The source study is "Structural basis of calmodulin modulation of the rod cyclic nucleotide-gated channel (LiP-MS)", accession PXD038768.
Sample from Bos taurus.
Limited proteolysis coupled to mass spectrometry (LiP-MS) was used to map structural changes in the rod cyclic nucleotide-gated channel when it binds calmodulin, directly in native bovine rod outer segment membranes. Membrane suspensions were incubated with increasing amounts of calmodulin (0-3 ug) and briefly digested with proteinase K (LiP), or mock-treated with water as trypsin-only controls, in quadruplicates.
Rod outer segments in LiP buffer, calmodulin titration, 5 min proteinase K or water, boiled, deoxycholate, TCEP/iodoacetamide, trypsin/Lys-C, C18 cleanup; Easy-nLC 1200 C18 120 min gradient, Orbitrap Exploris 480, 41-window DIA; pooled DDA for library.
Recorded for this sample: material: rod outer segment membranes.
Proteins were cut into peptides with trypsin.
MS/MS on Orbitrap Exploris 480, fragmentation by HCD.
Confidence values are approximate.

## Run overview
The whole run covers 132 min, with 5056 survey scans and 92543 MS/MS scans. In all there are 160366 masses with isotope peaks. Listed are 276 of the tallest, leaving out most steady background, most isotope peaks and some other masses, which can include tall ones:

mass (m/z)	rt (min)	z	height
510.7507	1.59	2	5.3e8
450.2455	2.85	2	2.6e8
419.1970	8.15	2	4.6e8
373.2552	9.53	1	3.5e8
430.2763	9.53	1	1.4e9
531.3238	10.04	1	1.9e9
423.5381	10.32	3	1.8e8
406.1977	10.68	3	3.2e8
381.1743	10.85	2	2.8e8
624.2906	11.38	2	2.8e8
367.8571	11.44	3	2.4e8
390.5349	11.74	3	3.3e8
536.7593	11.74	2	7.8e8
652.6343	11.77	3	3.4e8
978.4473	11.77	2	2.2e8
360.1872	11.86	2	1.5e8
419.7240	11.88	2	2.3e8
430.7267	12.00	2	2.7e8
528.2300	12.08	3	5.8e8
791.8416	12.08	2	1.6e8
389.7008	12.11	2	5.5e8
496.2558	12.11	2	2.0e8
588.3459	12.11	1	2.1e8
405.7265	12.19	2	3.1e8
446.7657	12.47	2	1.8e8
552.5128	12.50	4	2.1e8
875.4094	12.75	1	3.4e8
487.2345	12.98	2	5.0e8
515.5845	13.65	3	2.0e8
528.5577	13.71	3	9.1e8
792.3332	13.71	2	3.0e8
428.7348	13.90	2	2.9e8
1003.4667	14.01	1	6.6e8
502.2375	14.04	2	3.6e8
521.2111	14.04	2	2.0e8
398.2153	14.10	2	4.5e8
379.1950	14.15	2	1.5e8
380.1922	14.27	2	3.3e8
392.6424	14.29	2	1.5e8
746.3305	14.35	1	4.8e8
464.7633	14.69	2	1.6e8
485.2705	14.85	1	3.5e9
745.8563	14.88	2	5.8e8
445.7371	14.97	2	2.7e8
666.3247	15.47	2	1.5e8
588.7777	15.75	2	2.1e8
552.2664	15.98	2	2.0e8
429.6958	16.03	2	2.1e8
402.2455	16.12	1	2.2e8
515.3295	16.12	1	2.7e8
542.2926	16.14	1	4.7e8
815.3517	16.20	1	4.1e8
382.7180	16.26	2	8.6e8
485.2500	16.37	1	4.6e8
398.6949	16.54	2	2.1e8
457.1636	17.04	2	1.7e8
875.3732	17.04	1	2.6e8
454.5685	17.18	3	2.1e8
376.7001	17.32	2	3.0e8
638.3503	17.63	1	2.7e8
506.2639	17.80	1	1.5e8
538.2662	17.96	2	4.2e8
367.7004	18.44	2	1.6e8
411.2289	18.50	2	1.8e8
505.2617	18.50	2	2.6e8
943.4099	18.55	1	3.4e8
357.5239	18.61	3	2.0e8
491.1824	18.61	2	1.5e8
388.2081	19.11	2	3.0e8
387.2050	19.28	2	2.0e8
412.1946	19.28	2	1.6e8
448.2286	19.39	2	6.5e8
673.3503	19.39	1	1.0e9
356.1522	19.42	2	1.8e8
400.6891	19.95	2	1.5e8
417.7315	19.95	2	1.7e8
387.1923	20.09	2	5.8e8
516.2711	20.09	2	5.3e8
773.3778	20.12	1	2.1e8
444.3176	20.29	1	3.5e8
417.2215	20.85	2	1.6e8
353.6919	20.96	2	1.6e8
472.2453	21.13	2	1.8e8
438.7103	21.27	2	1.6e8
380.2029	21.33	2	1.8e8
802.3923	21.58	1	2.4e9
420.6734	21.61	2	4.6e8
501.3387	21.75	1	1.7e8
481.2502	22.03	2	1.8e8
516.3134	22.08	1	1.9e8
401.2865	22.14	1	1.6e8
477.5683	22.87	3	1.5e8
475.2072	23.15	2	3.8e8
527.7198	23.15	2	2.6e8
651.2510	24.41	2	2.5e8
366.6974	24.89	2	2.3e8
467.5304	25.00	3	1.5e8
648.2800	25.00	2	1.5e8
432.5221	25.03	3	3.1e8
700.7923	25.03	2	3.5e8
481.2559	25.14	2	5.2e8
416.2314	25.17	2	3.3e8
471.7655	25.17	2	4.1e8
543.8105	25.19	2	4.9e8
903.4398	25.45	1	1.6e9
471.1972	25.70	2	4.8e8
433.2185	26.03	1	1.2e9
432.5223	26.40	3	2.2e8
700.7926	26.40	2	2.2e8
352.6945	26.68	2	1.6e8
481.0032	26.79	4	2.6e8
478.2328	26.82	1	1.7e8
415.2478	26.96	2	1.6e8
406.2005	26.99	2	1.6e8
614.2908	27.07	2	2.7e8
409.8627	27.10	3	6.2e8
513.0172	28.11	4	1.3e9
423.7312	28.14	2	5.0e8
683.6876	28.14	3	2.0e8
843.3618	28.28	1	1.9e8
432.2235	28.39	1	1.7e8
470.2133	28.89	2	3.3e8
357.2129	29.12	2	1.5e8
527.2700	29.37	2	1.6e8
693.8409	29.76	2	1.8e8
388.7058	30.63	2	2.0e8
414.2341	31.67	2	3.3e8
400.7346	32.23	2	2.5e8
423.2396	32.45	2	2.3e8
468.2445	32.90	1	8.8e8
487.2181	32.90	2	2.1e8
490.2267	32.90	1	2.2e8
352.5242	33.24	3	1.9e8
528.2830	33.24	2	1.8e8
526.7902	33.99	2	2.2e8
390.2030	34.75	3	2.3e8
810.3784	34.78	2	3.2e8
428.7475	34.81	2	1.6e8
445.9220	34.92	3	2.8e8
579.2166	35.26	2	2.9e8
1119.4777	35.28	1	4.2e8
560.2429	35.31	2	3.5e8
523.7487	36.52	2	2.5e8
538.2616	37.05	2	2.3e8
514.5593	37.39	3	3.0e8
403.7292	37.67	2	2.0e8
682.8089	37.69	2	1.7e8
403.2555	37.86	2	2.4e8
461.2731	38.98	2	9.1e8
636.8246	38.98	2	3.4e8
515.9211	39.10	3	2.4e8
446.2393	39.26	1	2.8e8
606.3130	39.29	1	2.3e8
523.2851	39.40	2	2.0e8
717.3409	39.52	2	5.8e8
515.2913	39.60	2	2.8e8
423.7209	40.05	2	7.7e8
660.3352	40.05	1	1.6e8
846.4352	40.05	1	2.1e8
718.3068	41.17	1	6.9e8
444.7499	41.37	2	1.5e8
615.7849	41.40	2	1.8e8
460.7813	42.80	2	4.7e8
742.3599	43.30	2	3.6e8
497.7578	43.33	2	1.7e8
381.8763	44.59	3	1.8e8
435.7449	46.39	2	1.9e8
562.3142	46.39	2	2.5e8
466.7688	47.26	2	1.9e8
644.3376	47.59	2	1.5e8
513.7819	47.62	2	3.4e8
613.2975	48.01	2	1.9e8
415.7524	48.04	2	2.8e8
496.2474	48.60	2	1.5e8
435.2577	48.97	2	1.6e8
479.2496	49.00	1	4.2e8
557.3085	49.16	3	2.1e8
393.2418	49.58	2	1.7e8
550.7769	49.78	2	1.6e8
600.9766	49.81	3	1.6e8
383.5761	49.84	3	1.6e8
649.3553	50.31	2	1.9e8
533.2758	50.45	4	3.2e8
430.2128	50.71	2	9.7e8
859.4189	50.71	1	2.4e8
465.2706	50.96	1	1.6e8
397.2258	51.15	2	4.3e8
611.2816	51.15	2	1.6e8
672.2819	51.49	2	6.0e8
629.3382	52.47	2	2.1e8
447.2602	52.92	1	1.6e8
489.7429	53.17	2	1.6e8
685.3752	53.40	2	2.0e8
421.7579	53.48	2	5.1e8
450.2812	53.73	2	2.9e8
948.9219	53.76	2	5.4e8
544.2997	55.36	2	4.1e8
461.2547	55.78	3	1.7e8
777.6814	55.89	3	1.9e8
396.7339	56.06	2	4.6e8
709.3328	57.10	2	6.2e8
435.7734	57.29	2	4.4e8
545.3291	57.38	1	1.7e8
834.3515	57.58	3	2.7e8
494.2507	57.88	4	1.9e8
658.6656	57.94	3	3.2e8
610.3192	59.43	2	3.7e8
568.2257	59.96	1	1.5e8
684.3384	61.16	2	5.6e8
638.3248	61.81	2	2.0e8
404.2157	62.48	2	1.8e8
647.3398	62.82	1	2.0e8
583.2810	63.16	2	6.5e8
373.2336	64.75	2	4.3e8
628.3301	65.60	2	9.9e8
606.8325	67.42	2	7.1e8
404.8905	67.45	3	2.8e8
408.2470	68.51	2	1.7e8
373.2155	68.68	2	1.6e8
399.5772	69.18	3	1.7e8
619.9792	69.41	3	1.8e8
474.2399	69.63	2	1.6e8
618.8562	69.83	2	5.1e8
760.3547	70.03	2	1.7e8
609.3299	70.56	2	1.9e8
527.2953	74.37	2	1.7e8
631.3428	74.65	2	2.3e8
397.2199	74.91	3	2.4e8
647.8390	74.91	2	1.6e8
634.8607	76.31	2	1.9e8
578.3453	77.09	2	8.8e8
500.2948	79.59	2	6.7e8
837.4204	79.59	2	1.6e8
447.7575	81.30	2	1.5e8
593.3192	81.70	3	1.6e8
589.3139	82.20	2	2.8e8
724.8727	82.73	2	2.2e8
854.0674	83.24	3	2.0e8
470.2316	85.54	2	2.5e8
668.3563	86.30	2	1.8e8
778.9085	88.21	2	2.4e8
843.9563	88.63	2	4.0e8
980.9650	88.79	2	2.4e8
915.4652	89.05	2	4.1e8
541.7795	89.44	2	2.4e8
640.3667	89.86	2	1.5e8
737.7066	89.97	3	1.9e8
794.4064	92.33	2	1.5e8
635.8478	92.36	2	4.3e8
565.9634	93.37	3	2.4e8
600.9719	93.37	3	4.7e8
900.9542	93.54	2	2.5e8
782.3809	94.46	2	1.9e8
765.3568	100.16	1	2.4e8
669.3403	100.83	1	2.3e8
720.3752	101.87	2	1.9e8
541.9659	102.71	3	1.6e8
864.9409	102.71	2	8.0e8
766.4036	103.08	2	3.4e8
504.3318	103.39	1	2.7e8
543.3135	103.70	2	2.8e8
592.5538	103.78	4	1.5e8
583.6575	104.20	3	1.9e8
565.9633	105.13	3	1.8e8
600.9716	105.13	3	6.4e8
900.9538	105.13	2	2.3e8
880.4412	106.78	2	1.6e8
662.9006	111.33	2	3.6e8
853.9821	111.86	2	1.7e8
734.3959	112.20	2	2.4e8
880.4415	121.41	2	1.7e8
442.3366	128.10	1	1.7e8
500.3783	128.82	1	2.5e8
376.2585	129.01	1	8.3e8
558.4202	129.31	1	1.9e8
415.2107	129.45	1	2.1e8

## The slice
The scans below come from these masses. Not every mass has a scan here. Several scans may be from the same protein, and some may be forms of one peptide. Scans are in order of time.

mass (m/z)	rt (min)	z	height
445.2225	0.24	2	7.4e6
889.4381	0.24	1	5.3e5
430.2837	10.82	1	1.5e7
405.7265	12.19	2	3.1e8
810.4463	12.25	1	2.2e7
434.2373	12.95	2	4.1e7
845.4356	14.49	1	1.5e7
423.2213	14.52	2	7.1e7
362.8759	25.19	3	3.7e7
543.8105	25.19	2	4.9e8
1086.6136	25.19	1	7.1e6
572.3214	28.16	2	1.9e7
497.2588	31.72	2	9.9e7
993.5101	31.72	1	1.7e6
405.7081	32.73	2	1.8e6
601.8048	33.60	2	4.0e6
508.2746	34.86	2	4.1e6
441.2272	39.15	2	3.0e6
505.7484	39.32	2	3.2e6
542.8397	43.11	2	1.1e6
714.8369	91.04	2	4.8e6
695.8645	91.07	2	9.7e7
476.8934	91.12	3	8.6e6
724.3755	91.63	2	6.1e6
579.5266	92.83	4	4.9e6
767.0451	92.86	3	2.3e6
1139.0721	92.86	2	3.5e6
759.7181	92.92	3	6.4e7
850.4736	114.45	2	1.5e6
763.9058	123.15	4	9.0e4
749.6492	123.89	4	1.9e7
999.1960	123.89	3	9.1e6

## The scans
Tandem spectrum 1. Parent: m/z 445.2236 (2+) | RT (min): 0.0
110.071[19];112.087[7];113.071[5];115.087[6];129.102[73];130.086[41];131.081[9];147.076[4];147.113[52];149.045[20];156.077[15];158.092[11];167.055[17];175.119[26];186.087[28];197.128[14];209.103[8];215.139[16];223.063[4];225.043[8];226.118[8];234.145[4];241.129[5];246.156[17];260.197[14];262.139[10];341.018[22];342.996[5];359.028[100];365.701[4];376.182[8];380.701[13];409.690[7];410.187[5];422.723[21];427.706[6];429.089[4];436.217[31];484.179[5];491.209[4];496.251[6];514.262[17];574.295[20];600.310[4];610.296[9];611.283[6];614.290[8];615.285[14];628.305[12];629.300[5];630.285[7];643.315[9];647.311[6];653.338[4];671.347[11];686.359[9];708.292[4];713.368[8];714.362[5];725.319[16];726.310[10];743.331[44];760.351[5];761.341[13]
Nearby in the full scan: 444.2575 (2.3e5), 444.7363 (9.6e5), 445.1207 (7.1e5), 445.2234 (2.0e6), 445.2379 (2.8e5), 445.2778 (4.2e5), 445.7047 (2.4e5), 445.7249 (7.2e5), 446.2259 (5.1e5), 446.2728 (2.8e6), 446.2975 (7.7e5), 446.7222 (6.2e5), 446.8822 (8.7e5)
Best hit: ELRDNDK [0.99]
Protein: Alpha-enolase (ENO1, Q9XSJ4)
Fragment ions: 129.102 = y1-H2O | 147.113 = y1 | 743.331 = b6 | 130.086 = y1-NH3 | 436.217 = precursor-H2O 2+ | 514.262 = b4 | 725.319 = b6-H2O | 215.139 = a2 | 380.701 = y6 2+ | 628.305 = b5 | 726.310 = b6-NH3 | 262.139 = y2 | 610.296 = b5-H2O | 376.182 = y3 | 630.285 = y5-NH3 | 112.087 = immonium R-NH3 | 647.311 = y5 | 496.251 = b4-H2O | 611.283 = b5-NH3 | 629.300 = y5-H2O | 491.209 = y4 | 600.310 = a5

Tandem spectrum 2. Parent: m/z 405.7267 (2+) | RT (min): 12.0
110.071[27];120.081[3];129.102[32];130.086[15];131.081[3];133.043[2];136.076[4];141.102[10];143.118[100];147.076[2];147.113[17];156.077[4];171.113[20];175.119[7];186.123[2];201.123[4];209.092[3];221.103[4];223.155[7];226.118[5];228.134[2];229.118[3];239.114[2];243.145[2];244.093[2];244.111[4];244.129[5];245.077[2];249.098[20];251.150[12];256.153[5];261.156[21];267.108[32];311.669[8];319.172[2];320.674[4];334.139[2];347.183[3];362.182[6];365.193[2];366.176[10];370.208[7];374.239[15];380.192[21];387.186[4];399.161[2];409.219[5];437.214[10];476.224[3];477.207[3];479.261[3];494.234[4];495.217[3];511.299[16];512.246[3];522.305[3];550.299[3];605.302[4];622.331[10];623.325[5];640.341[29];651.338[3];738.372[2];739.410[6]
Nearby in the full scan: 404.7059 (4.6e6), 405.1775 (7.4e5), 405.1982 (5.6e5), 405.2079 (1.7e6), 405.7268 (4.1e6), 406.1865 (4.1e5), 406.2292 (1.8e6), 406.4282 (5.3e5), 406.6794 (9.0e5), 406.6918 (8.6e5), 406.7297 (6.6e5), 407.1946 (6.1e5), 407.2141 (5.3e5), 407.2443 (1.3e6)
Best hit: AVEHINK [0.99]
Protein: Alpha-enolase (ENO1, Q9XSJ4) (or a close relative)
Fragment ions: 143.118 = a2 | 267.108 = internal EH | 129.102 = y1-H2O | 640.341 = y5 | 110.071 = immonium H | 380.192 = internal EHI | 261.156 = y2 | 171.113 = b2 | 249.098 = internal EH-H2O | 147.113 = y1 | 511.299 = y4 | 374.239 = y3 | 130.086 = y1-NH3 | 251.150 = internal HI | 622.331 = y5-H2O | 366.176 = internal VEH | 437.214 = b4 | 311.669 = y5-H2O 2+ | 370.208 = y6 2+ | 223.155 = internal HI-CO | 739.410 = y6 | 362.182 = internal EHI-H2O | 256.153 = y4 2+ | 409.219 = a4 | 244.129 = y2-NH3 | 201.123 = internal VE-CO | 494.234 = internal EHIN | 320.674 = y5 2+ | 550.299 = b5 | 479.261 = internal VEHI | 522.305 = a5 | 229.118 = internal VE | 365.193 = internal HIN | 228.134 = internal IN | 239.114 = internal EH-CO | 243.145 = y2-H2O

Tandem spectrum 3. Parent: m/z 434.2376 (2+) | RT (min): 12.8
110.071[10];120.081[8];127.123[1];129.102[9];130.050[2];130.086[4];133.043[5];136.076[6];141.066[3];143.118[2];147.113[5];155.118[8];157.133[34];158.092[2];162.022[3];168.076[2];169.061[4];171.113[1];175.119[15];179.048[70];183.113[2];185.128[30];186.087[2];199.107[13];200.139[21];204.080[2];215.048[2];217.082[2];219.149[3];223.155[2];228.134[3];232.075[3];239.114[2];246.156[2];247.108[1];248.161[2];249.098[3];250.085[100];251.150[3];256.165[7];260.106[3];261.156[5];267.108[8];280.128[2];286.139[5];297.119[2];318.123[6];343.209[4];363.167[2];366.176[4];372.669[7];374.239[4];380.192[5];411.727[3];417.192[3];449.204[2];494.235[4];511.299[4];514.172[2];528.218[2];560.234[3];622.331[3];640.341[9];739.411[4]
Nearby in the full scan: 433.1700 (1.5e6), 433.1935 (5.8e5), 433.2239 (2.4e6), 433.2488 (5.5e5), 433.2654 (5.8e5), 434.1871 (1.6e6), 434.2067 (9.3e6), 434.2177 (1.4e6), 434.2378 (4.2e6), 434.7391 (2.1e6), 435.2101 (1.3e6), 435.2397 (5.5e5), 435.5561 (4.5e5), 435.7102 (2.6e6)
Against scan 2, the neutral mass is about 57.02 Da heavier. Recurring here: scan 2's y1, y2, y3, y4, y5 and y6. Shifted by that mass: that scan's b2 to 228.134, b4 to 494.235.
Best hit: [+57.0215]-AVEHINK [0.70]
Protein: Alpha-enolase (ENO1, Q9XSJ4) (or a close relative), if the peptide is right
Fragment ions: 200.139 = a2 | 110.071 = immonium H | 640.341 = y5 | 129.102 = y1-H2O | 261.156 = y2 | 147.113 = y1 | 511.299 = y4 | 130.086 = y1-NH3 | 374.239 = y3 | 494.235 = b4 | 739.411 = y6 | 228.134 = b2 | 622.331 = y5-H2O

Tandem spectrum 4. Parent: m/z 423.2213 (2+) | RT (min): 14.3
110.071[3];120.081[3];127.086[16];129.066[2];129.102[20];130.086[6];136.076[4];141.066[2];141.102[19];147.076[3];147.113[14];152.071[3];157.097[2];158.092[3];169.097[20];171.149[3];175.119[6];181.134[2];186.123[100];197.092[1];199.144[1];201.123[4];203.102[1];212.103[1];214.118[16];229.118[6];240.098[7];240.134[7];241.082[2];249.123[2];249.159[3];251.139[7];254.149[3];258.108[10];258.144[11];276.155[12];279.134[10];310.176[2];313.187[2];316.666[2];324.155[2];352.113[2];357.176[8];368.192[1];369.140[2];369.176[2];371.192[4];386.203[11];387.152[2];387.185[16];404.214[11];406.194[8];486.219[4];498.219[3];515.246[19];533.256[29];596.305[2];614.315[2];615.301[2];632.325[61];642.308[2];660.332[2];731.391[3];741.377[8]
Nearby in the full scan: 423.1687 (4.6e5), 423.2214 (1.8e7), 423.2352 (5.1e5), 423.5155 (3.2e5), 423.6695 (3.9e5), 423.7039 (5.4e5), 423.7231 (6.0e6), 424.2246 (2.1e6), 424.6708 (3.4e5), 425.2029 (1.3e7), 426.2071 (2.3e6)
Best hit: NVVEQEK [0.99]
Protein: Alpha-enolase (ENO1, Q9XSJ4)
Fragment ions: 186.123 = a2 | 632.325 = y5 | 533.256 = y4 | 129.102 = y1-H2O | 515.246 = y4-H2O | 387.185 = y3-NH3 | 214.118 = b2 | 147.113 = y1 | 276.155 = y2 | 258.144 = y2-H2O | 386.203 = y3-H2O | 404.214 = y3 | 258.108 = internal EQ | 357.176 = internal VEQ | 240.098 = internal EQ-H2O | 130.086 = y1-NH3 | 229.118 = internal VE | 201.123 = internal VE-CO | 486.219 = internal VEQE | 171.149 = internal VV-CO | 731.391 = y6 | 369.140 = internal EQE-H2O | 313.187 = b3 | 316.666 = y5 2+ | 387.152 = internal EQE | 614.315 = y5-H2O | 615.301 = y5-NH3 | 199.144 = internal VV | 197.092 = b2-NH3

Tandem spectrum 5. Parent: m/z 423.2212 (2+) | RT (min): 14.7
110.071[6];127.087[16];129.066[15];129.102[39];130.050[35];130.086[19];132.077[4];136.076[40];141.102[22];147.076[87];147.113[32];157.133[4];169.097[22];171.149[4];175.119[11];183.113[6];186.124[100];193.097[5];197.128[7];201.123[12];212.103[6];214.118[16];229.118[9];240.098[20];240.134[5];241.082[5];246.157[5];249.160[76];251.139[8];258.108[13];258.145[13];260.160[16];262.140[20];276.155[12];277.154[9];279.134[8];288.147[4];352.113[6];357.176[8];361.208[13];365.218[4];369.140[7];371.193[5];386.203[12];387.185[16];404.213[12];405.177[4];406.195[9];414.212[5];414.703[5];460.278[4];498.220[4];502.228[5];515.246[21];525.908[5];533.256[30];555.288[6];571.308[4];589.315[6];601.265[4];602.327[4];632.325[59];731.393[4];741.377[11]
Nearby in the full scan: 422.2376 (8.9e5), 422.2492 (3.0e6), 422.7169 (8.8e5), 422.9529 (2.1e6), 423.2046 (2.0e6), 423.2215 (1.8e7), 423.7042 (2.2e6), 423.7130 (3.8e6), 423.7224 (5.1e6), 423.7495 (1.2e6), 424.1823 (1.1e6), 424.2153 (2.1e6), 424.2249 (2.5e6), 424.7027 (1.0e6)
The same precursor as scan 4 and at about the same time. Recurring here: scan 4's b2, y1, y2, y3, y4, y5 and y6.
Best hit: NVVEQEK [0.99]
Protein: Alpha-enolase (ENO1, Q9XSJ4)
Fragment ions: 186.124 = a2 | 632.325 = y5 | 129.102 = y1-H2O | 147.113 = y1 | 533.256 = y4 | 515.246 = y4-H2O | 130.086 = y1-NH3 | 214.118 = b2 | 387.185 = y3-NH3 | 258.145 = y2-H2O | 404.213 = y3 | 276.155 = y2 | 386.203 = y3-H2O | 357.176 = internal VEQ | 414.212 = precursor-H2O 2+ | 731.393 = y6

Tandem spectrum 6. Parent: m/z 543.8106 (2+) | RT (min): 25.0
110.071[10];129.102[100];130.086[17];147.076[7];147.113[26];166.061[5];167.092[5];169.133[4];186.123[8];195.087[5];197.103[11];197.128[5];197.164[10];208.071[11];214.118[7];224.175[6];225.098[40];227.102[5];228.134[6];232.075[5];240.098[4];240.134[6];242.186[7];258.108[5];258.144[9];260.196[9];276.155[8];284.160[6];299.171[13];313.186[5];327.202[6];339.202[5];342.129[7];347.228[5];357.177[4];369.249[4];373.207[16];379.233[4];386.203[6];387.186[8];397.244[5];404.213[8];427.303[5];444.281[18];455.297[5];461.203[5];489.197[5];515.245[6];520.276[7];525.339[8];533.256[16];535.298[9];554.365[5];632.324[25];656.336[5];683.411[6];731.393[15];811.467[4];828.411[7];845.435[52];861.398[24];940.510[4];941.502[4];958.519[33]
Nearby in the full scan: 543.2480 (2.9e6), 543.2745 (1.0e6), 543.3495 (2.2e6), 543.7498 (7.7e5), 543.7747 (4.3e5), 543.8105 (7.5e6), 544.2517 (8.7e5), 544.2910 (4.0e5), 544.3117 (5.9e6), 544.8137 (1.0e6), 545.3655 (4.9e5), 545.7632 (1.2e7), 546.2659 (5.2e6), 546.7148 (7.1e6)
Compared with scan 4, the neutral mass is about 241.18 Da heavier. Recurring here: scan 4's y1, y2, y3, y4, y5 and y6. Shifted by that mass: scan 4's b2 to 455.297 (b4 here), b3 to 554.365 (b5 here).
Best hit: KLNVVEQEK [0.99]
Protein: Alpha-enolase (ENO1, Q9XSJ4)
Fragment ions: 129.102 = y1-H2O | 845.435 = y7 | 958.519 = y8 | 147.113 = y1 | 632.324 = y5 | 130.086 = y1-NH3 | 533.256 = y4 | 731.393 = y6 | 535.298 = precursor-NH3 2+ | 258.144 = y2-H2O | 404.213 = y3 | 186.123 = internal NV-CO | 276.155 = y2 | 387.186 = y3-NH3 | 214.118 = internal NV | 242.186 = b2 | 828.411 = y7-NH3 | 515.245 = y4-H2O | 386.203 = y3-H2O | 228.134 = internal LN | 224.175 = b2-H2O | 683.411 = b6 | 327.202 = internal LNV | 554.365 = b5 | 339.202 = b3-NH3 | 455.297 = b4 | 258.108 = internal EQ | 427.303 = a4 | 313.186 = internal NVV | 940.510 = b8 | 811.467 = b7 | 357.177 = internal VEQ | 240.098 = internal EQ-H2O

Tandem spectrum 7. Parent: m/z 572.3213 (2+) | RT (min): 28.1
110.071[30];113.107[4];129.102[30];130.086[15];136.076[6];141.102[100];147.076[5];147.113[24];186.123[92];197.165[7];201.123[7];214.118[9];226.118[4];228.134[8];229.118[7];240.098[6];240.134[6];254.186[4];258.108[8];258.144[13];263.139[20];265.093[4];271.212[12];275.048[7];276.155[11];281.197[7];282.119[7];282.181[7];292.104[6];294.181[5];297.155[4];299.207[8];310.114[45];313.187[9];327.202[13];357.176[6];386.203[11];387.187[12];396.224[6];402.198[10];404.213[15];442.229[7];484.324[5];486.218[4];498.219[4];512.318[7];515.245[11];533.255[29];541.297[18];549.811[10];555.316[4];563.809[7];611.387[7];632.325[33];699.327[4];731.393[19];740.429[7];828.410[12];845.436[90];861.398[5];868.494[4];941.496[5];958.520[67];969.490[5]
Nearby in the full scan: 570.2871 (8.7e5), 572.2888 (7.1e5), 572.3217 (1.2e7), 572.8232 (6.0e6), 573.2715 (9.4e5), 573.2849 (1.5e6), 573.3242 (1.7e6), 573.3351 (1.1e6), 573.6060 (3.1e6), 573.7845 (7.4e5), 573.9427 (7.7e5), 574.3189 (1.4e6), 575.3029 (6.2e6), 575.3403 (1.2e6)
Against scan 6, this peptide measures about 57.02 Da heavier. Recurring here: that scan's y1, y2, y3, y4, y5, y6, y7 and y8. Shifted by that mass: that scan's b2 to 299.207, b4 to 512.318, b5 to 611.387, b6 to 740.429, b7 to 868.494.
Best hit: [+57.0215]-KLNVVEQEK [0.85]; K[+57.0215]LNVVEQEK [0.05]
Same sequence; the site is what is uncertain.
Protein: Alpha-enolase (ENO1, Q9XSJ4)
Fragment ions under the best match: 186.123 = b1 | 845.436 = y7 | 958.520 = y8 | 632.325 = y5 | 129.102 = y1-H2O | 533.255 = y4 | 147.113 = y1 | 731.393 = y6 | 130.086 = y1-NH3 | 404.213 = y3 | 327.202 = internal LNV | 258.144 = y2-H2O | 271.212 = a2 | 387.187 = y3-NH3 | 828.410 = y7-NH3 | 276.155 = y2 | 386.203 = y3-H2O | 515.245 = y4-H2O | 313.187 = internal NVV | 214.118 = internal NV | 299.207 = b2 | 228.134 = internal LN | 258.108 = internal EQ | 282.181 = b2-NH3 | 201.123 = internal VE-CO | 740.429 = b6 | 229.118 = internal VE | 281.197 = b2-H2O | 512.318 = b4 | 442.229 = internal NVVE | 611.387 = b5 | 563.809 = precursor-NH3 2+ | 357.176 = internal VEQ | 396.224 = b3-NH3 | 240.098 = internal EQ-H2O | 941.496 = y8-NH3 | 484.324 = a4 | 868.494 = b7 | 486.218 = internal VEQE

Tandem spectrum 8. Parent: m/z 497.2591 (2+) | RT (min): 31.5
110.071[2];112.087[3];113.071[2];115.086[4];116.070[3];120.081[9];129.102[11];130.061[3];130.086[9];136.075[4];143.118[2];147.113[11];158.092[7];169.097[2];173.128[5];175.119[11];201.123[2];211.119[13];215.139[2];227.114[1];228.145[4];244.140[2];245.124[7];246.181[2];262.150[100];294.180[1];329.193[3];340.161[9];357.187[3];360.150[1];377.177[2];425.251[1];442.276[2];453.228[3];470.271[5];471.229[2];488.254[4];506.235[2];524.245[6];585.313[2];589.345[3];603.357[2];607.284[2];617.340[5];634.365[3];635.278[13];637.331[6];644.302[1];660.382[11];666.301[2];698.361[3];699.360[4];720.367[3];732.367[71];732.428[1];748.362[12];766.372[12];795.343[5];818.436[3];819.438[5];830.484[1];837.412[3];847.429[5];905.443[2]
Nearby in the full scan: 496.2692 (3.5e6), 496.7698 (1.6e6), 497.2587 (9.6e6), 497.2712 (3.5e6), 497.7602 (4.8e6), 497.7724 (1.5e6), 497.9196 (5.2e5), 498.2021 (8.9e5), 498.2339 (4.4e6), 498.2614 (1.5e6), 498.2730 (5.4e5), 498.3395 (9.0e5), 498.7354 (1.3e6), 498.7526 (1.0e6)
Best hit: AREIFDSR [0.99]
Protein: Alpha-enolase (ENO1, Q9XSJ4)
Fragment ions: 262.150 = y2 | 732.367 = b6 | 211.119 = b2-NH3 | 748.362 = y6-H2O | 766.372 = y6 | 175.119 = y1 | 340.161 = b3-NH3 | 120.081 = immonium F | 245.124 = y2-NH3 | 158.092 = y1-NH3 | 637.331 = y5 | 524.245 = y4 | 617.340 = b5 | 470.271 = b4 | 228.145 = b2 | 488.254 = precursor-H2O 2+ | 112.087 = immonium R-NH3 | 357.187 = b3 | 589.345 = a5 | 453.228 = y7-NH3 2+ | 329.193 = a3 | 442.276 = a4 | 244.140 = y2-H2O | 506.235 = y4-H2O | 905.443 = y7-NH3 | 377.177 = y3 | 360.150 = y3-NH3

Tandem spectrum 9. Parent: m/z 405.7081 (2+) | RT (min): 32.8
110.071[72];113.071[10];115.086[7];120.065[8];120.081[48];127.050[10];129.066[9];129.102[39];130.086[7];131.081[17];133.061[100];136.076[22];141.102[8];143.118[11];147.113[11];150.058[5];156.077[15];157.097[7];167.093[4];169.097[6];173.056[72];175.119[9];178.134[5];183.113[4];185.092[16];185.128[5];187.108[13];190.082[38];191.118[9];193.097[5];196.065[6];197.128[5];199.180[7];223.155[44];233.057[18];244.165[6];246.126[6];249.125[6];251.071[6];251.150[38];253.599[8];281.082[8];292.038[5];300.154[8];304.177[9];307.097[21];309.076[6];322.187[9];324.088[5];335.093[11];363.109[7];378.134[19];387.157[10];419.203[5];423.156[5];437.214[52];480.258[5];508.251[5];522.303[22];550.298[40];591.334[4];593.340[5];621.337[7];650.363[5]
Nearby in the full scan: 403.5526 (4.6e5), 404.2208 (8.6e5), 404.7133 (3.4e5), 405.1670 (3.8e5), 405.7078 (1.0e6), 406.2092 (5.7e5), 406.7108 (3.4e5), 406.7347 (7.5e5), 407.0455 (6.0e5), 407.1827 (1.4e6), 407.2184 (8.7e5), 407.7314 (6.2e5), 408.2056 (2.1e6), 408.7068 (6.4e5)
Best hit: HIADLAGN [0.99]
Protein: Alpha-enolase (ENO1, Q9XSJ4) (or a close relative)
Fragment ions: 133.061 = y1 | 173.056 = y2-NH3 | 110.071 = immonium H | 437.214 = b4 | 223.155 = a2 | 550.298 = b5 | 251.150 = b2 | 190.082 = y2 | 522.303 = a5 | 304.177 = b3-H2O | 129.066 = internal AG | 322.187 = b3 | 300.154 = internal IAD | 621.337 = b6 | 419.203 = b4-H2O | 593.340 = a6 | 185.128 = internal IA

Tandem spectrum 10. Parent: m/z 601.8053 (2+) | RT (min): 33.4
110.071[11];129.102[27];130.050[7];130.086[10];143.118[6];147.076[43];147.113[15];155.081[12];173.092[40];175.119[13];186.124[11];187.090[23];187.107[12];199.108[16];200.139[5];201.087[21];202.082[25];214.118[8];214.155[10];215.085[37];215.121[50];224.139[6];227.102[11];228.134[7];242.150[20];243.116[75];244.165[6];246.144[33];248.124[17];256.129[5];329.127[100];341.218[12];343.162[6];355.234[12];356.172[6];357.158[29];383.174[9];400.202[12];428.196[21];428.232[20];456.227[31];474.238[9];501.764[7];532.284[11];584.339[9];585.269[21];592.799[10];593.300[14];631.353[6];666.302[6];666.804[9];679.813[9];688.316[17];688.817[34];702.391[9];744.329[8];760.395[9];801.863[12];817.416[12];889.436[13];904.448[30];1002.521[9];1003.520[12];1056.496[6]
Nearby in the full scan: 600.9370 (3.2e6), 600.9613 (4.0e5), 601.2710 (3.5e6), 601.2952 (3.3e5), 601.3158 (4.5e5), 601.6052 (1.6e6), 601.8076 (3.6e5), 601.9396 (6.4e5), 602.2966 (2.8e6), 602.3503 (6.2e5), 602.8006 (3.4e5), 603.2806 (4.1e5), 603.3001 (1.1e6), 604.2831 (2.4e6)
Best hit: EALELRDNDK [0.65]
Protein: Alpha-enolase (ENO1, Q9XSJ4), if the peptide is right
Fragment ions: 173.092 = a2 | 129.102 = y1-H2O | 201.087 = b2 | 147.113 = y1 | 593.300 = precursor-H2O 2+ isotope | 889.436 = y7 | 592.799 = precursor-H2O 2+ | 130.086 = y1-NH3 | 1002.521 = y8 | 760.395 = y6 | 501.764 = y8 2+ | 1056.496 = b9

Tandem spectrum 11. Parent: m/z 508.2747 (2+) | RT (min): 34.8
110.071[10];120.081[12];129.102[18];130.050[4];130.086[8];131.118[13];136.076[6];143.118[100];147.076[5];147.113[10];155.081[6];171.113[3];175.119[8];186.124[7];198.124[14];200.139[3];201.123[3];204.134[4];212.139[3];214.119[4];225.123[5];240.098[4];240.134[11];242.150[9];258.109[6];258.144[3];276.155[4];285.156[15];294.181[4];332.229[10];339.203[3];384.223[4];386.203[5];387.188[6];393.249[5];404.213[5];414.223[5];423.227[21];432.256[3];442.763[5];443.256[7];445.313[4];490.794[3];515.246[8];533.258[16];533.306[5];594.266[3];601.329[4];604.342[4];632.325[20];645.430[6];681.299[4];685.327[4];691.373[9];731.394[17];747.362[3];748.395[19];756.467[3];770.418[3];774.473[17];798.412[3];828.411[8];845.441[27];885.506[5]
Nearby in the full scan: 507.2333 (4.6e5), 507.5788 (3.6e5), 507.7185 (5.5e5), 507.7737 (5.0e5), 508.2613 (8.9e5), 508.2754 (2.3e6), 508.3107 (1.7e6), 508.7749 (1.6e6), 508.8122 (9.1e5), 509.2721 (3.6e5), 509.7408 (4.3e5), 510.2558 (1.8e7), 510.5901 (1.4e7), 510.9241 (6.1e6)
Relative to scan 6, this peptide measures about 71.07 Da lighter. The peaks in common include that scan's y1, y2, y3, y4, y5, y6 and y7. Moved by the same mass: that scan's b2 to 171.113 (b1 here), b4 to 384.223 (b3 here).
Best hit: [+57.0215]-LNVVEQEK [0.90]
Protein: Alpha-enolase (ENO1, Q9XSJ4)
Fragment ions: 143.118 = a1 | 845.441 = y7 | 632.325 = y5 | 129.102 = y1-H2O | 731.394 = y6 | 533.258 = y4 | 285.156 = b2 | 147.113 = y1 | 515.246 = y4-H2O | 130.086 = y1-NH3 | 828.411 = y7-NH3 | 186.124 = internal NV-CO | 387.188 = y3-NH3 | 258.109 = internal EQ | 404.213 = y3 | 386.203 = y3-H2O | 276.155 = y2 | 214.119 = internal NV | 240.098 = internal EQ-H2O | 384.223 = b3 | 258.144 = y2-H2O | 171.113 = b1

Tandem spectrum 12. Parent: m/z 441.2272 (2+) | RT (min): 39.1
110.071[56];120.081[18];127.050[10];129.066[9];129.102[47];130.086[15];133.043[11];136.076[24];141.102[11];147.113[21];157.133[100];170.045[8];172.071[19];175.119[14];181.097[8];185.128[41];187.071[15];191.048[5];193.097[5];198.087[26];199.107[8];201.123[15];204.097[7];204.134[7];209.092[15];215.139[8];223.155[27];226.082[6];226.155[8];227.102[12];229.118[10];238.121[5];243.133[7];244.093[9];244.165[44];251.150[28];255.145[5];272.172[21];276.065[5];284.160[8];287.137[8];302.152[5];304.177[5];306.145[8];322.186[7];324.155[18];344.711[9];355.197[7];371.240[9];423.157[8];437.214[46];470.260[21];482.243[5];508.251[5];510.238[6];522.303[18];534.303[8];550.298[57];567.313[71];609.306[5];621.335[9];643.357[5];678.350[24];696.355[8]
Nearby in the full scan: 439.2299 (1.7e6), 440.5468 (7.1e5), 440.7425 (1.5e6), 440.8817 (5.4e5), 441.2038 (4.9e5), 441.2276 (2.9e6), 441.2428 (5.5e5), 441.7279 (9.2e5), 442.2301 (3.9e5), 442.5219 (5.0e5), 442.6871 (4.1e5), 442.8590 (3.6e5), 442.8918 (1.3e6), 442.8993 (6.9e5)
Compared with scan 9, the neutral mass is about 71.04 Da heavier. Shared peaks include that scan's b2, b3, b4, b5 and b6. Shifted by that mass: that scan's y1 to 204.097 (y2 here).
Best hit: HIADLAGNA [0.99]
Protein: Alpha-enolase (ENO1, Q9XSJ4)
Fragment ions: 550.298 = b5 | 110.071 = immonium H | 437.214 = b4 | 251.150 = b2 | 223.155 = a2 | 678.350 = b7 | 522.303 = a5 | 187.071 = y2-NH3 | 244.093 = y3-NH3 | 621.335 = b6 | 322.186 = b3 | 204.097 = y2 | 304.177 = b3-H2O

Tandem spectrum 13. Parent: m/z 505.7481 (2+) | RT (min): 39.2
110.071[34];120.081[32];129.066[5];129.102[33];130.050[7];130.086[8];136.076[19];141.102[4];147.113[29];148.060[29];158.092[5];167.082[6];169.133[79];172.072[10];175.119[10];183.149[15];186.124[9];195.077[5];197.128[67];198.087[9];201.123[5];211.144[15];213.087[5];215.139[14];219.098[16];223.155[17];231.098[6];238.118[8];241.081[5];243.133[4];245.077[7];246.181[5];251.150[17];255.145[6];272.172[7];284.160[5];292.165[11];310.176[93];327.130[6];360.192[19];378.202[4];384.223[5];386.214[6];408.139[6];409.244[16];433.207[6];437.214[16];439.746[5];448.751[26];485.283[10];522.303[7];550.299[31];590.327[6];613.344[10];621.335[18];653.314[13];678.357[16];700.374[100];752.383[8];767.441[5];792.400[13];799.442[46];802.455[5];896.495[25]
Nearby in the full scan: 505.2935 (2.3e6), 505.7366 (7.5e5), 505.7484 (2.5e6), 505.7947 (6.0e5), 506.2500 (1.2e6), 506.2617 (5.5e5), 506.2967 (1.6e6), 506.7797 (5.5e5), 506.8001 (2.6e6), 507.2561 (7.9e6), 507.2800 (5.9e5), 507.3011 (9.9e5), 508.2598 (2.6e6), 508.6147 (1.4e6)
Compared with scan 12, this peptide measures about 129.04 Da heavier. The peaks in common include that scan's b2, b4, b5, b6 and b7.
Best hit: HIADLAGNAE [0.99]
Protein: Alpha-enolase (ENO1, Q9XSJ4)
Fragment ions: 110.071 = immonium H | 550.299 = b5 | 148.060 = y1 | 621.335 = b6 | 223.155 = a2 | 251.150 = b2 | 219.098 = y2 | 678.357 = b7 | 437.214 = b4 | 792.400 = b8 | 130.050 = y1-H2O | 522.303 = a5

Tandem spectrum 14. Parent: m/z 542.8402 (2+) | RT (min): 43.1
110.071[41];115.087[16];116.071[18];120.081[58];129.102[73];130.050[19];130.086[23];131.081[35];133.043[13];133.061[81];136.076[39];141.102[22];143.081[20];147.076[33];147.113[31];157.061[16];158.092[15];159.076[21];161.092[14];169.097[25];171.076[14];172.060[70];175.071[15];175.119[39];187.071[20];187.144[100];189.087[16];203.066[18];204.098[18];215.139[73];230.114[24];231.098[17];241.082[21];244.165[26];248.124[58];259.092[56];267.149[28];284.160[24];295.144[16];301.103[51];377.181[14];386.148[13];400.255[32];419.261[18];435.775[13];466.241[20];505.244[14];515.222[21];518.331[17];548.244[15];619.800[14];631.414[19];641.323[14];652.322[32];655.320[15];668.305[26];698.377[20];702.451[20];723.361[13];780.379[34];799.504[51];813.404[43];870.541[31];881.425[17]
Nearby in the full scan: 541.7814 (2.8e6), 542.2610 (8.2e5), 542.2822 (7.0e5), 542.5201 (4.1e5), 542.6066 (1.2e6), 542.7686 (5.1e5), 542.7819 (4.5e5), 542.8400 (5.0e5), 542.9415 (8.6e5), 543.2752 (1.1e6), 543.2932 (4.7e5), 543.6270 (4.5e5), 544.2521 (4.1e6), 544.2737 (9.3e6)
Best hit: TIAPALVSK[+57.0215]K [0.75]
Protein: Alpha-enolase (ENO1, Q9XSJ4), if the peptide is right
Fragment ions: 187.144 = a2 | 129.102 = y1-H2O | 215.139 = b2 | 799.504 = y7 | 400.255 = y7 2+ | 147.113 = y1 | 870.541 = y8 | 130.086 = y1-NH3 | 702.451 = y6 | 631.414 = y5 | 419.261 = y3 | 518.331 = y4 | 435.775 = y8 2+

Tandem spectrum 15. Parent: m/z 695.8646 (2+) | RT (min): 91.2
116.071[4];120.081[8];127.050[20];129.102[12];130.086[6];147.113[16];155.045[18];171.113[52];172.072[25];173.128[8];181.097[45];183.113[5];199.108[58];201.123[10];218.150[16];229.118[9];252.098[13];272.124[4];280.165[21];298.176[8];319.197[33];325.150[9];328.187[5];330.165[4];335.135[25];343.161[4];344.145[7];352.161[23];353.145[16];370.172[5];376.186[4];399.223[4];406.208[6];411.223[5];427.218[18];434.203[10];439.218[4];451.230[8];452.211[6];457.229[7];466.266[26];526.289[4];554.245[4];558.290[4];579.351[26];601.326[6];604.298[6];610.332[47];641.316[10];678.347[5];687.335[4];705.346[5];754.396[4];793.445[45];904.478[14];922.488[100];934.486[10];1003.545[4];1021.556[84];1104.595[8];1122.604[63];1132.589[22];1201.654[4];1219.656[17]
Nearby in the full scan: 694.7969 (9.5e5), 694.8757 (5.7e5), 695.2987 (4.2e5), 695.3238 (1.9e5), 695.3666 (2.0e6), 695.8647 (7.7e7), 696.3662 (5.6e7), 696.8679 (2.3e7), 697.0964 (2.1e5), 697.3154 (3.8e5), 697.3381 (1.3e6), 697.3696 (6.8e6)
Best hit: GNPTVEVDLFTAK [0.99]
Protein: Alpha-enolase (ENO1, Q9XSJ4)
Fragment ions: 922.488 = y8 | 1021.556 = y9 | 1122.604 = y10 | 199.108 = internal PT | 171.113 = internal PT-CO | 610.332 = y11 2+ | 793.445 = y7 | 181.097 = internal PT-H2O | 319.197 = y3 | 579.351 = y5 | 466.266 = y4 | 172.072 = b2 | 352.161 = b4-H2O | 280.165 = internal PTV-H2O | 427.218 = internal PTVE | 155.045 = b2-NH3 | 1219.656 = y11 | 218.150 = y2 | 353.145 = b4-NH3 | 147.113 = y1 | 904.478 = y8-H2O | 252.098 = b3-NH3 | 129.102 = y1-H2O | 201.123 = y2-NH3 | 641.316 = internal PTVEVD | 229.118 = internal VE | 120.081 = immonium F | 298.176 = internal PTV | 451.230 = b5-H2O | 1104.595 = y10-H2O | 457.229 = internal EVDL | 344.145 = internal EVD | 130.086 = y1-NH3 | 452.211 = b5-NH3 | 601.326 = y11-H2O 2+ | 370.172 = b4 | 328.187 = internal VEV | 526.289 = internal PTVEV | 1003.545 = y9-H2O | 376.186 = internal DLF | 330.165 = internal TVE | 1201.654 = y11-H2O

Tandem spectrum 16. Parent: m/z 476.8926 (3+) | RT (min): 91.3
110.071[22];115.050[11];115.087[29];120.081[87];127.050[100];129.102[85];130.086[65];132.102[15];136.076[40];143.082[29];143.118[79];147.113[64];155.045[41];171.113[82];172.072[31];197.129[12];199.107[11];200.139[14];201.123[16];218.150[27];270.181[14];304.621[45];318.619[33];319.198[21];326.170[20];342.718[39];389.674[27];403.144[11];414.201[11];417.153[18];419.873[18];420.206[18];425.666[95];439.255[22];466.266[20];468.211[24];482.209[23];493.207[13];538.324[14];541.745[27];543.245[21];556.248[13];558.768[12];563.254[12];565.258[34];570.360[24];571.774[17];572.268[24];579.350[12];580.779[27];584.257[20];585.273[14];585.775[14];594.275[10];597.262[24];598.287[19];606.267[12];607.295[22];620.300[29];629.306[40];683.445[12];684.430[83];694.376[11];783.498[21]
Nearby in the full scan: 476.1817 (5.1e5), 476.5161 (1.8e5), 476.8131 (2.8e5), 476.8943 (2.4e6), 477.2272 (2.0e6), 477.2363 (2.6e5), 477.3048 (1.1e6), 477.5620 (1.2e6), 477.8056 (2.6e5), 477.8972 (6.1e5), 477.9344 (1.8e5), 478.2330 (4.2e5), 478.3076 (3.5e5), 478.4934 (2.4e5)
Compared with scan 15, the neutral mass is about 37.94 Da heavier. Recurring here: scan 15's b2, y1, y2, y3, y4 and y5. Moved by the same mass, divided by the ion's charge: that scan's y11 2+ to 629.306.
Best hit: GNPTVEVDLFTAK and a calcium ion in place of two protons (+37.947 Da), position not fixed by the fragments [0.90]
Protein: Alpha-enolase (ENO1, Q9XSJ4)
Fragment ions: 120.081 = immonium F | 129.102 = y1-H2O | 130.086 = y1-NH3 | 147.113 = y1 | 155.045 = b2-NH3 | 629.306 = y11 2+ | 172.072 = b2 | 620.300 = y11-H2O 2+ | 580.779 = y10 2+ | 218.150 = y2 | 572.268 = y10-NH3 2+ | 319.198 = y3 | 466.266 = y4 | 420.206 = y11 3+ isotope | 419.873 = y11 3+ | 571.774 = y10-H2O 2+ | 201.123 = y2-NH3 | 200.139 = y2-H2O | 579.350 = y5 | 694.376 = y6

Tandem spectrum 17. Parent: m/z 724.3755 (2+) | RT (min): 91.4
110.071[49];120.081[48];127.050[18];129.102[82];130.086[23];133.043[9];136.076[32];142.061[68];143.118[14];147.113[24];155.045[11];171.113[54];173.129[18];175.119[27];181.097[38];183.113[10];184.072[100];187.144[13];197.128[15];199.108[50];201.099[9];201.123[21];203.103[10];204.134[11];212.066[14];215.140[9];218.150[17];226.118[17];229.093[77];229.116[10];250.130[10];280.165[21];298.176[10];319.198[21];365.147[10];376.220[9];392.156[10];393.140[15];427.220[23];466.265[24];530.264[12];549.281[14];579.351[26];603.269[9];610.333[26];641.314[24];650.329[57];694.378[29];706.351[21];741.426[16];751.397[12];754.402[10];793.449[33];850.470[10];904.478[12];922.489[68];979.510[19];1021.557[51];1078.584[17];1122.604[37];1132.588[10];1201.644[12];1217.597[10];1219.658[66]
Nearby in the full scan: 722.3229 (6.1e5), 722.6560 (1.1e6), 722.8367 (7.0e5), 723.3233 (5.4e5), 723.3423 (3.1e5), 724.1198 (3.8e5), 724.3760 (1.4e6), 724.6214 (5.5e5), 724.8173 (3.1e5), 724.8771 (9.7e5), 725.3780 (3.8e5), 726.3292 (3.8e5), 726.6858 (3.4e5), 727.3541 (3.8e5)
Best hit: no peptide assigned

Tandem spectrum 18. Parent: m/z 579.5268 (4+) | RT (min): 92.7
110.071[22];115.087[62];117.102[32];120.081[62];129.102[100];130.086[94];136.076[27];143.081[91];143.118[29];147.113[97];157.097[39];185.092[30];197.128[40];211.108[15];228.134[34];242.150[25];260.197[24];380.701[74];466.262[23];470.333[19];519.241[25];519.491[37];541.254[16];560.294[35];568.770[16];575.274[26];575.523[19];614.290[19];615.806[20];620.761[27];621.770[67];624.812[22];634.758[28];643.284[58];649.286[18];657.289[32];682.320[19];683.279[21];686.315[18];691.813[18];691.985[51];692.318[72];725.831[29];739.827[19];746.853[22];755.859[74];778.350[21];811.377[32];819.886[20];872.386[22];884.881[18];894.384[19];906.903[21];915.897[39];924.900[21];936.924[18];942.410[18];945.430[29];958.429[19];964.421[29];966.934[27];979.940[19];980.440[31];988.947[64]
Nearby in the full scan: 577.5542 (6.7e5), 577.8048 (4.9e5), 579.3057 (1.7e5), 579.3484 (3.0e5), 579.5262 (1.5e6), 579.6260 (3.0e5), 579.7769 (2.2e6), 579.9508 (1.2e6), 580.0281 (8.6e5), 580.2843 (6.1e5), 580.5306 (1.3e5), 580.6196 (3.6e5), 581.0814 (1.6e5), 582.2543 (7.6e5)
Best hit: AAVPSGASTGIYEALELRDNDK with a calcium ion in place of two protons (+37.947 Da); the site is not settled [0.40]
Protein: Alpha-enolase (ENO1, Q9XSJ4), if the peptide is right
Fragment ions: 129.102 = y1-H2O | 147.113 = y1 | 130.086 = y1-NH3 | 143.081 = b2 | 380.701 = y6 2+ | 692.318 = y19 3+ isotope | 988.947 = y18 2+ | 115.087 = a2 | 691.985 = y19 3+ | 519.491 = y19 4+ isotope | 980.440 = y18-NH3 2+ | 945.430 = y17 2+ | 136.076 = immonium Y | 575.274 = precursor-NH3 4+ | 519.241 = y19 4+ | 242.150 = b3 | 778.350 = y13-H2O 2+ | 979.940 = y18-H2O 2+ | 575.523 = precursor-NH3 4+ isotope | 936.924 = y17-NH3 2+

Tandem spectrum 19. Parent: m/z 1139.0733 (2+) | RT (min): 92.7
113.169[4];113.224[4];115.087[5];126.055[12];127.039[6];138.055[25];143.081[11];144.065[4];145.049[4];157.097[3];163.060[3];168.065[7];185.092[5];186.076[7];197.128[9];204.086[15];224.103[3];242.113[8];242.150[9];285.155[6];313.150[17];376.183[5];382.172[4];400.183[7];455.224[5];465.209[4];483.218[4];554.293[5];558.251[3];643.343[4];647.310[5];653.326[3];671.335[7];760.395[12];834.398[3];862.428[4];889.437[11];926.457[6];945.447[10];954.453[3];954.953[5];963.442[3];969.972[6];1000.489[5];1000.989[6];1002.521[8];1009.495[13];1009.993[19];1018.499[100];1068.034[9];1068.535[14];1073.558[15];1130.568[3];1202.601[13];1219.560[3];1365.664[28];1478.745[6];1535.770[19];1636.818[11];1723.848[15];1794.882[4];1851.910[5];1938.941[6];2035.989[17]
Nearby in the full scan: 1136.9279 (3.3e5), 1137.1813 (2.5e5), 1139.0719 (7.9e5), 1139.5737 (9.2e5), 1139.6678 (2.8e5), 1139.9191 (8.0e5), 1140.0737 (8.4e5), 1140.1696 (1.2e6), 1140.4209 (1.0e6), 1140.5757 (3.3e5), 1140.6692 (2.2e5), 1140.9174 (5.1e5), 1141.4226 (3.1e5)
Best hit: AAVPSGASTGIYEALELRDNDK [0.99]
Protein: Alpha-enolase (ENO1, Q9XSJ4)
Fragment ions: 1018.499 = y19 2+ | 1365.664 = y11 | 1009.993 = y19-NH3 2+ | 1535.770 = y13 | 313.150 = internal PSGA | 2035.989 = y19 | 1073.558 = y9 | 1723.848 = y15 | 1068.535 = y20 2+ isotope | 1202.601 = y10 | 1009.495 = y19-H2O 2+ | 760.395 = y6 | 1636.818 = y14 | 143.081 = b2 | 889.437 = y7 | 1068.034 = y20 2+ | 242.150 = b3 | 197.128 = internal VP | 242.113 = internal PSG | 1002.521 = y8 | 400.183 = internal PSGAS | 1938.941 = y18 | 926.457 = y17 2+ | 1478.745 = y12 | 969.972 = y18 2+ | 647.310 = y5 | 376.183 = y3 | 185.092 = internal PS | 115.087 = a2 | 554.293 = b7 | 1851.910 = y17 | 1794.882 = y16 | 862.428 = y15 2+ | 224.103 = internal PSG-H2O | 157.097 = internal PS-CO

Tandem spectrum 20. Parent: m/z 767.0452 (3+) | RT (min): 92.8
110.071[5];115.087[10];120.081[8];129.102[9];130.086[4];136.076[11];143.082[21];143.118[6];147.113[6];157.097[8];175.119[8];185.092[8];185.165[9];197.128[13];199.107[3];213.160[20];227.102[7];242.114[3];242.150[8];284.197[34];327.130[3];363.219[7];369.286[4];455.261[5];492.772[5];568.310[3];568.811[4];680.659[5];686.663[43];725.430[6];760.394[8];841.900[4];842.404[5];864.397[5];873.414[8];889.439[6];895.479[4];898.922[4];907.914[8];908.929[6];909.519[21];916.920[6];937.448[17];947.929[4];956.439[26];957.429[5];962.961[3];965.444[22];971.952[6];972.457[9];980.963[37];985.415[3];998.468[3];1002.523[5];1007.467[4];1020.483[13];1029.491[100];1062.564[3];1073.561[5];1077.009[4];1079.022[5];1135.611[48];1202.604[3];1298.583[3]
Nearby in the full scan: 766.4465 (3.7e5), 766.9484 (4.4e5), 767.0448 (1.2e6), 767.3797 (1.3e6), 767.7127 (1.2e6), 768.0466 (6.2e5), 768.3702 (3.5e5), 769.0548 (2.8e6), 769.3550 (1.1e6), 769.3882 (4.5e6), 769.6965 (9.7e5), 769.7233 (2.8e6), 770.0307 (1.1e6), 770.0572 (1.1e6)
Compared with scan 19, this peptide measures about 21.98 Da heavier. The peaks in common include that scan's b2, b3, y6, y7, y8 and y9. Moved by the same mass, divided by the ion's charge: that scan's y15 2+ to 873.414, y17 2+ to 937.448, y18 2+ to 980.963, y19 2+ to 1029.491, y20 2+ to 1079.022.
Best hit: AAVPSGASTGIYEALELRDNDK and a sodium ion in place of a proton (+21.982 Da), position not fixed by the fragments [0.90]
Protein: Alpha-enolase (ENO1, Q9XSJ4)
Fragment ions: 1029.491 = y19 2+ | 686.663 = y19 3+ | 980.963 = y18 2+ | 143.082 = b2 | 937.448 = y17 2+ | 1020.483 = y19-H2O 2+ | 197.128 = internal VP | 136.076 = immonium Y | 115.087 = a2 | 129.102 = y1-H2O | 972.457 = y18-NH3 2+ | 873.414 = y15 2+ | 242.150 = b3 | 185.092 = internal PS | 760.394 = y6 | 157.097 = internal PS-CO | 889.439 = y7 | 147.113 = y1 | 908.929 = y16 2+ | 971.952 = y18-H2O 2+ | 1073.561 = y9 | 1079.022 = y20 2+ | 1002.523 = y8 | 1077.009 = b21 2+ | 130.086 = y1-NH3 | 242.114 = internal PSG

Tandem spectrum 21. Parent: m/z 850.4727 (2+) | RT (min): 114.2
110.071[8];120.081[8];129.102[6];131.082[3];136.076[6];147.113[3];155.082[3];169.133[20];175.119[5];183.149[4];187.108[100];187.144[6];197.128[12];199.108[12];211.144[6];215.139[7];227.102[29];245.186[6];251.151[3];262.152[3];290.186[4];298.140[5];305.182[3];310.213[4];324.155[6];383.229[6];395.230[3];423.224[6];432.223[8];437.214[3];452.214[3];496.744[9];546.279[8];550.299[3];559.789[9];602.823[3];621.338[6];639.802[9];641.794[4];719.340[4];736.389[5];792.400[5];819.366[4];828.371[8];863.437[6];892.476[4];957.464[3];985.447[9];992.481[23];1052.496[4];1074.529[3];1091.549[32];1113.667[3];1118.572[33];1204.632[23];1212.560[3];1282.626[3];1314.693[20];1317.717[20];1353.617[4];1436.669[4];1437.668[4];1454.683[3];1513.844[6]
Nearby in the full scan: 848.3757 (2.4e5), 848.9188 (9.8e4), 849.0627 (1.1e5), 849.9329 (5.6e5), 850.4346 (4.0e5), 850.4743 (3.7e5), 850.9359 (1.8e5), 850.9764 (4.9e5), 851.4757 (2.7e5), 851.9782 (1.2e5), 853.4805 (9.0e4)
Relative to scan 13, the neutral mass is about 689.45 Da heavier. Recurring here: scan 13's b2, b4, b5, b6 and b8.
Best hit: HIADLAGNAEVILPVPA [0.99]
Protein: Alpha-enolase (ENO1, Q9XSJ4)
Fragment ions: 187.108 = y2 | 1091.549 = b11 | 1204.632 = b12 | 992.481 = b10 | 1317.717 = b13 | 169.133 = internal PV-CO | 197.128 = internal PV | 496.744 = b10 2+ | 110.071 = immonium H | 546.279 = b11 2+ | 432.223 = b9 2+ | 383.229 = y4 | 621.338 = b6 | 863.437 = b9 | 211.144 = internal LP | 1513.844 = b15 | 792.400 = b8 | 183.149 = internal LP-CO | 310.213 = internal LPV | 437.214 = b4 | 251.151 = b2 | 550.299 = b5 | 1074.529 = b11-NH3 | 602.823 = b12 2+

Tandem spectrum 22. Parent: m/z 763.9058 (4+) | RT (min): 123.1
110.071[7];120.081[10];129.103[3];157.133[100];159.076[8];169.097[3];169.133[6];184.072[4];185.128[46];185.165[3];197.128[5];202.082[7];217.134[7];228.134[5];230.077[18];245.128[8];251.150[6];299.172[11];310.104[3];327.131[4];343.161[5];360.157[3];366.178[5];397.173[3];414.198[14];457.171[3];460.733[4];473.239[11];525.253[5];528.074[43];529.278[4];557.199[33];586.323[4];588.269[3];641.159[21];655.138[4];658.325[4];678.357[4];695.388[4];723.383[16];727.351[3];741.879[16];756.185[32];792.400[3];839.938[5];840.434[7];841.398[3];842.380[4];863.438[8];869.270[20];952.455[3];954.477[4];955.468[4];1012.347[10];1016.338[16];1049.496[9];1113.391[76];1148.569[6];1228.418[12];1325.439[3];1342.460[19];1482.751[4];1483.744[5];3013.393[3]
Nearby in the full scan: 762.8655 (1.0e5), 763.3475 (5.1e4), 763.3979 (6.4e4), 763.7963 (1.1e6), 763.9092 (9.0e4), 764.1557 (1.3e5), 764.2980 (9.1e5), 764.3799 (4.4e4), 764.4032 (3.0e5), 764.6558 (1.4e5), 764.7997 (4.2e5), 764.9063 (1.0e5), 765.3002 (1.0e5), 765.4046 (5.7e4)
Best hit: HIADLAGNAE[+57.0215]VILPVPAFNVINGGSHAGNK [0.40]
Protein: Alpha-enolase (ENO1, Q9XSJ4), if the peptide is right
Fragment ions: 741.879 = y15 2+ | 120.081 = immonium F | 1049.496 = b10 | 863.438 = b9 | 840.434 = y17 2+ isotope | 110.071 = immonium H | 1148.569 = b11 | 251.150 = b2 | 525.253 = b10 2+ | 1483.744 = y15 isotope | 839.938 = y17 2+ | 678.357 = b7 | 954.477 = y10 | 1482.751 = y15 | 841.398 = y9 | 792.400 = b8 | 129.103 = y1-H2O | 727.351 = y8

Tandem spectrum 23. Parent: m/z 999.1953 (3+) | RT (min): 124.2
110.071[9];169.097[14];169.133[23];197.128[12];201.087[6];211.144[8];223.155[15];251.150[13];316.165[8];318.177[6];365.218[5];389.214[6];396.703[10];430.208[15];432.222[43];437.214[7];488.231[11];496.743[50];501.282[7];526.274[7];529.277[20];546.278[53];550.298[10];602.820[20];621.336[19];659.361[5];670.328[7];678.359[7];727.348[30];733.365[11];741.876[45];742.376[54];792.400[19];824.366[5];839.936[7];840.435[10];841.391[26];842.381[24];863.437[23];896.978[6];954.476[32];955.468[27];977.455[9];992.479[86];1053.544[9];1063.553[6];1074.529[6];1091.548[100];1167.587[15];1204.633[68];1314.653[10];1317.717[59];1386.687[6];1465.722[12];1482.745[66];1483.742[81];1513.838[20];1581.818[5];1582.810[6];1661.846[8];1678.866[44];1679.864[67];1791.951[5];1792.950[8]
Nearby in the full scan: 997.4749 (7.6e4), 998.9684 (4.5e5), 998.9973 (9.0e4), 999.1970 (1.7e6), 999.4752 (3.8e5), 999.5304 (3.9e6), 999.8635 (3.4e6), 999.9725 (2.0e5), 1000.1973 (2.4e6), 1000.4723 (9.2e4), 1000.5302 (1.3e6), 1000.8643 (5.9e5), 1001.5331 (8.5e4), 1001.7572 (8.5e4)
Compared with scan 21, this peptide measures about 1295.63 Da heavier. The peaks in common include scan 21's b10, b10 2+, b11, b11 2+, b12, b12 2+, b13 and b15. Moved by the same mass: scan 21's y2 to 1482.745 (y15 here), y4 to 1678.866 (y17 here).
Best hit: HIADLAGNAEVILPVPAFNVINGGSHAGNK [0.99]
Protein: Alpha-enolase (ENO1, Q9XSJ4)
Fragment ions: 1091.548 = b11 | 992.479 = b10 | 1483.742 = y15 isotope | 1204.633 = b12 | 1679.864 = y17 isotope | 1482.745 = y15 | 1317.717 = b13 | 742.376 = y15 2+ isotope | 546.278 = b11 2+ | 496.743 = b10 2+ | 741.876 = y15 2+ | 1678.866 = y17 | 432.222 = b9 2+ | 954.476 = y10 | 727.348 = y8 | 841.391 = y9 | 169.133 = internal PV-CO | 863.437 = b9 | 529.277 = internal PAFNV | 602.820 = b12 2+ | 1513.838 = b15 | 792.400 = b8 | 621.336 = b6 | 223.155 = a2 | 1167.587 = y12 | 430.208 = internal PAFN | 169.097 = internal PA | 251.150 = b2 | 197.128 = internal PV | 1465.722 = y15-NH3 | 488.231 = b10-NH3 2+ | 733.365 = y15-NH3 2+ | 396.703 = b8 2+ | 550.298 = b5 | 1314.653 = y13 | 840.435 = y17 2+ isotope | 1053.544 = y11 | 110.071 = immonium H | 316.165 = internal PAF | 1792.950 = y18 isotope | 1661.846 = y17-NH3 | 211.144 = internal LP | 526.274 = y5 | 839.936 = y17 2+ | 670.328 = y7 | 678.359 = b7 | 437.214 = b4 | 389.214 = y4 | 1074.529 = b11-NH3 | 201.087 = internal AE | 1063.553 = a11 | 1582.810 = y16 isotope | 318.177 = y3 | 659.361 = b13 2+ | 824.366 = y9-NH3 | 1791.951 = y18 | 1581.818 = y16 | 365.218 = internal PVPA

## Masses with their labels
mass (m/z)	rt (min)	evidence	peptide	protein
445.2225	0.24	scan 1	ELRDNDK	ENO1
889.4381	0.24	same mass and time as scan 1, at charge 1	ELRDNDK	ENO1
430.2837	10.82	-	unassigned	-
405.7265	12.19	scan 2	AVEHINK	ENO1 (or a close relative)
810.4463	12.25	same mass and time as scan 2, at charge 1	AVEHINK	ENO1 (or a close relative)
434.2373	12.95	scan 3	[+57.0215]-AVEHINK (uncertain)	ENO1 (or a close relative), if the peptide is right
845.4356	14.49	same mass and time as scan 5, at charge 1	NVVEQEK	ENO1
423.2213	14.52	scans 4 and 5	NVVEQEK	ENO1
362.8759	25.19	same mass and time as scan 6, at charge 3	KLNVVEQEK	ENO1
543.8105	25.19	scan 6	KLNVVEQEK	ENO1
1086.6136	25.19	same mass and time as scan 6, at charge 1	KLNVVEQEK	ENO1
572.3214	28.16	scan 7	[+57.0215]-KLNVVEQEK (site uncertain)	ENO1
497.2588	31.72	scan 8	AREIFDSR	ENO1
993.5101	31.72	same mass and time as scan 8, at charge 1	AREIFDSR	ENO1
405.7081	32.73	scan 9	HIADLAGN	ENO1 (or a close relative)
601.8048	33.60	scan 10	EALELRDNDK (uncertain)	ENO1, if the peptide is right
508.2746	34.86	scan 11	[+57.0215]-LNVVEQEK	ENO1
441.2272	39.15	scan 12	HIADLAGNA	ENO1
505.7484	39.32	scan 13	HIADLAGNAE	ENO1
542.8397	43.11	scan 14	TIAPALVSK[+57.0215]K (uncertain)	ENO1, if the peptide is right
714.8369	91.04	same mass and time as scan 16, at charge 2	GNPTVEVDLFTAK with a calcium ion in place of two protons (+37.947 Da); the site is not settled	ENO1
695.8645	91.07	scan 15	GNPTVEVDLFTAK	ENO1
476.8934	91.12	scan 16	GNPTVEVDLFTAK + a calcium ion in place of two protons (+37.947 Da) (site open)	ENO1
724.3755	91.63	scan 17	unassigned	-
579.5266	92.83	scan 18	AAVPSGASTGIYEALELRDNDK, carrying a calcium ion in place of two protons (+37.947 Da) at an undetermined site (only a guess)	ENO1, if the peptide is right
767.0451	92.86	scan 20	AAVPSGASTGIYEALELRDNDK plus a sodium ion in place of a proton (+21.982 Da), site not determined	ENO1
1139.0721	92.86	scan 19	AAVPSGASTGIYEALELRDNDK	ENO1
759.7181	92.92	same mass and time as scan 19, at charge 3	AAVPSGASTGIYEALELRDNDK	ENO1
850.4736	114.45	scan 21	HIADLAGNAEVILPVPA	ENO1
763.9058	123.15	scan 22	HIADLAGNAE[+57.0215]VILPVPAFNVINGGSHAGNK (only a guess)	ENO1, if the peptide is right
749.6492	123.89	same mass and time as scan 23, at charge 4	HIADLAGNAEVILPVPAFNVINGGSHAGNK	ENO1
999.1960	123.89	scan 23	HIADLAGNAEVILPVPAFNVINGGSHAGNK	ENO1

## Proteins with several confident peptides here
- Scans 1, 2, 4, 5, 6, 7, 8, 9, 11, 12, 13, 15, 16, 19, 20, 21 and 23: 13 peptides of Alpha-enolase (ENO1, Q9XSJ4). These scans cover residues 8-28, 33-54, 65-71, 81-89 and 133-162 of its 434 residues. 2 of the peptides could also come from a close relative. Scans 3, 10, 14, 18 and 22 may belong here too.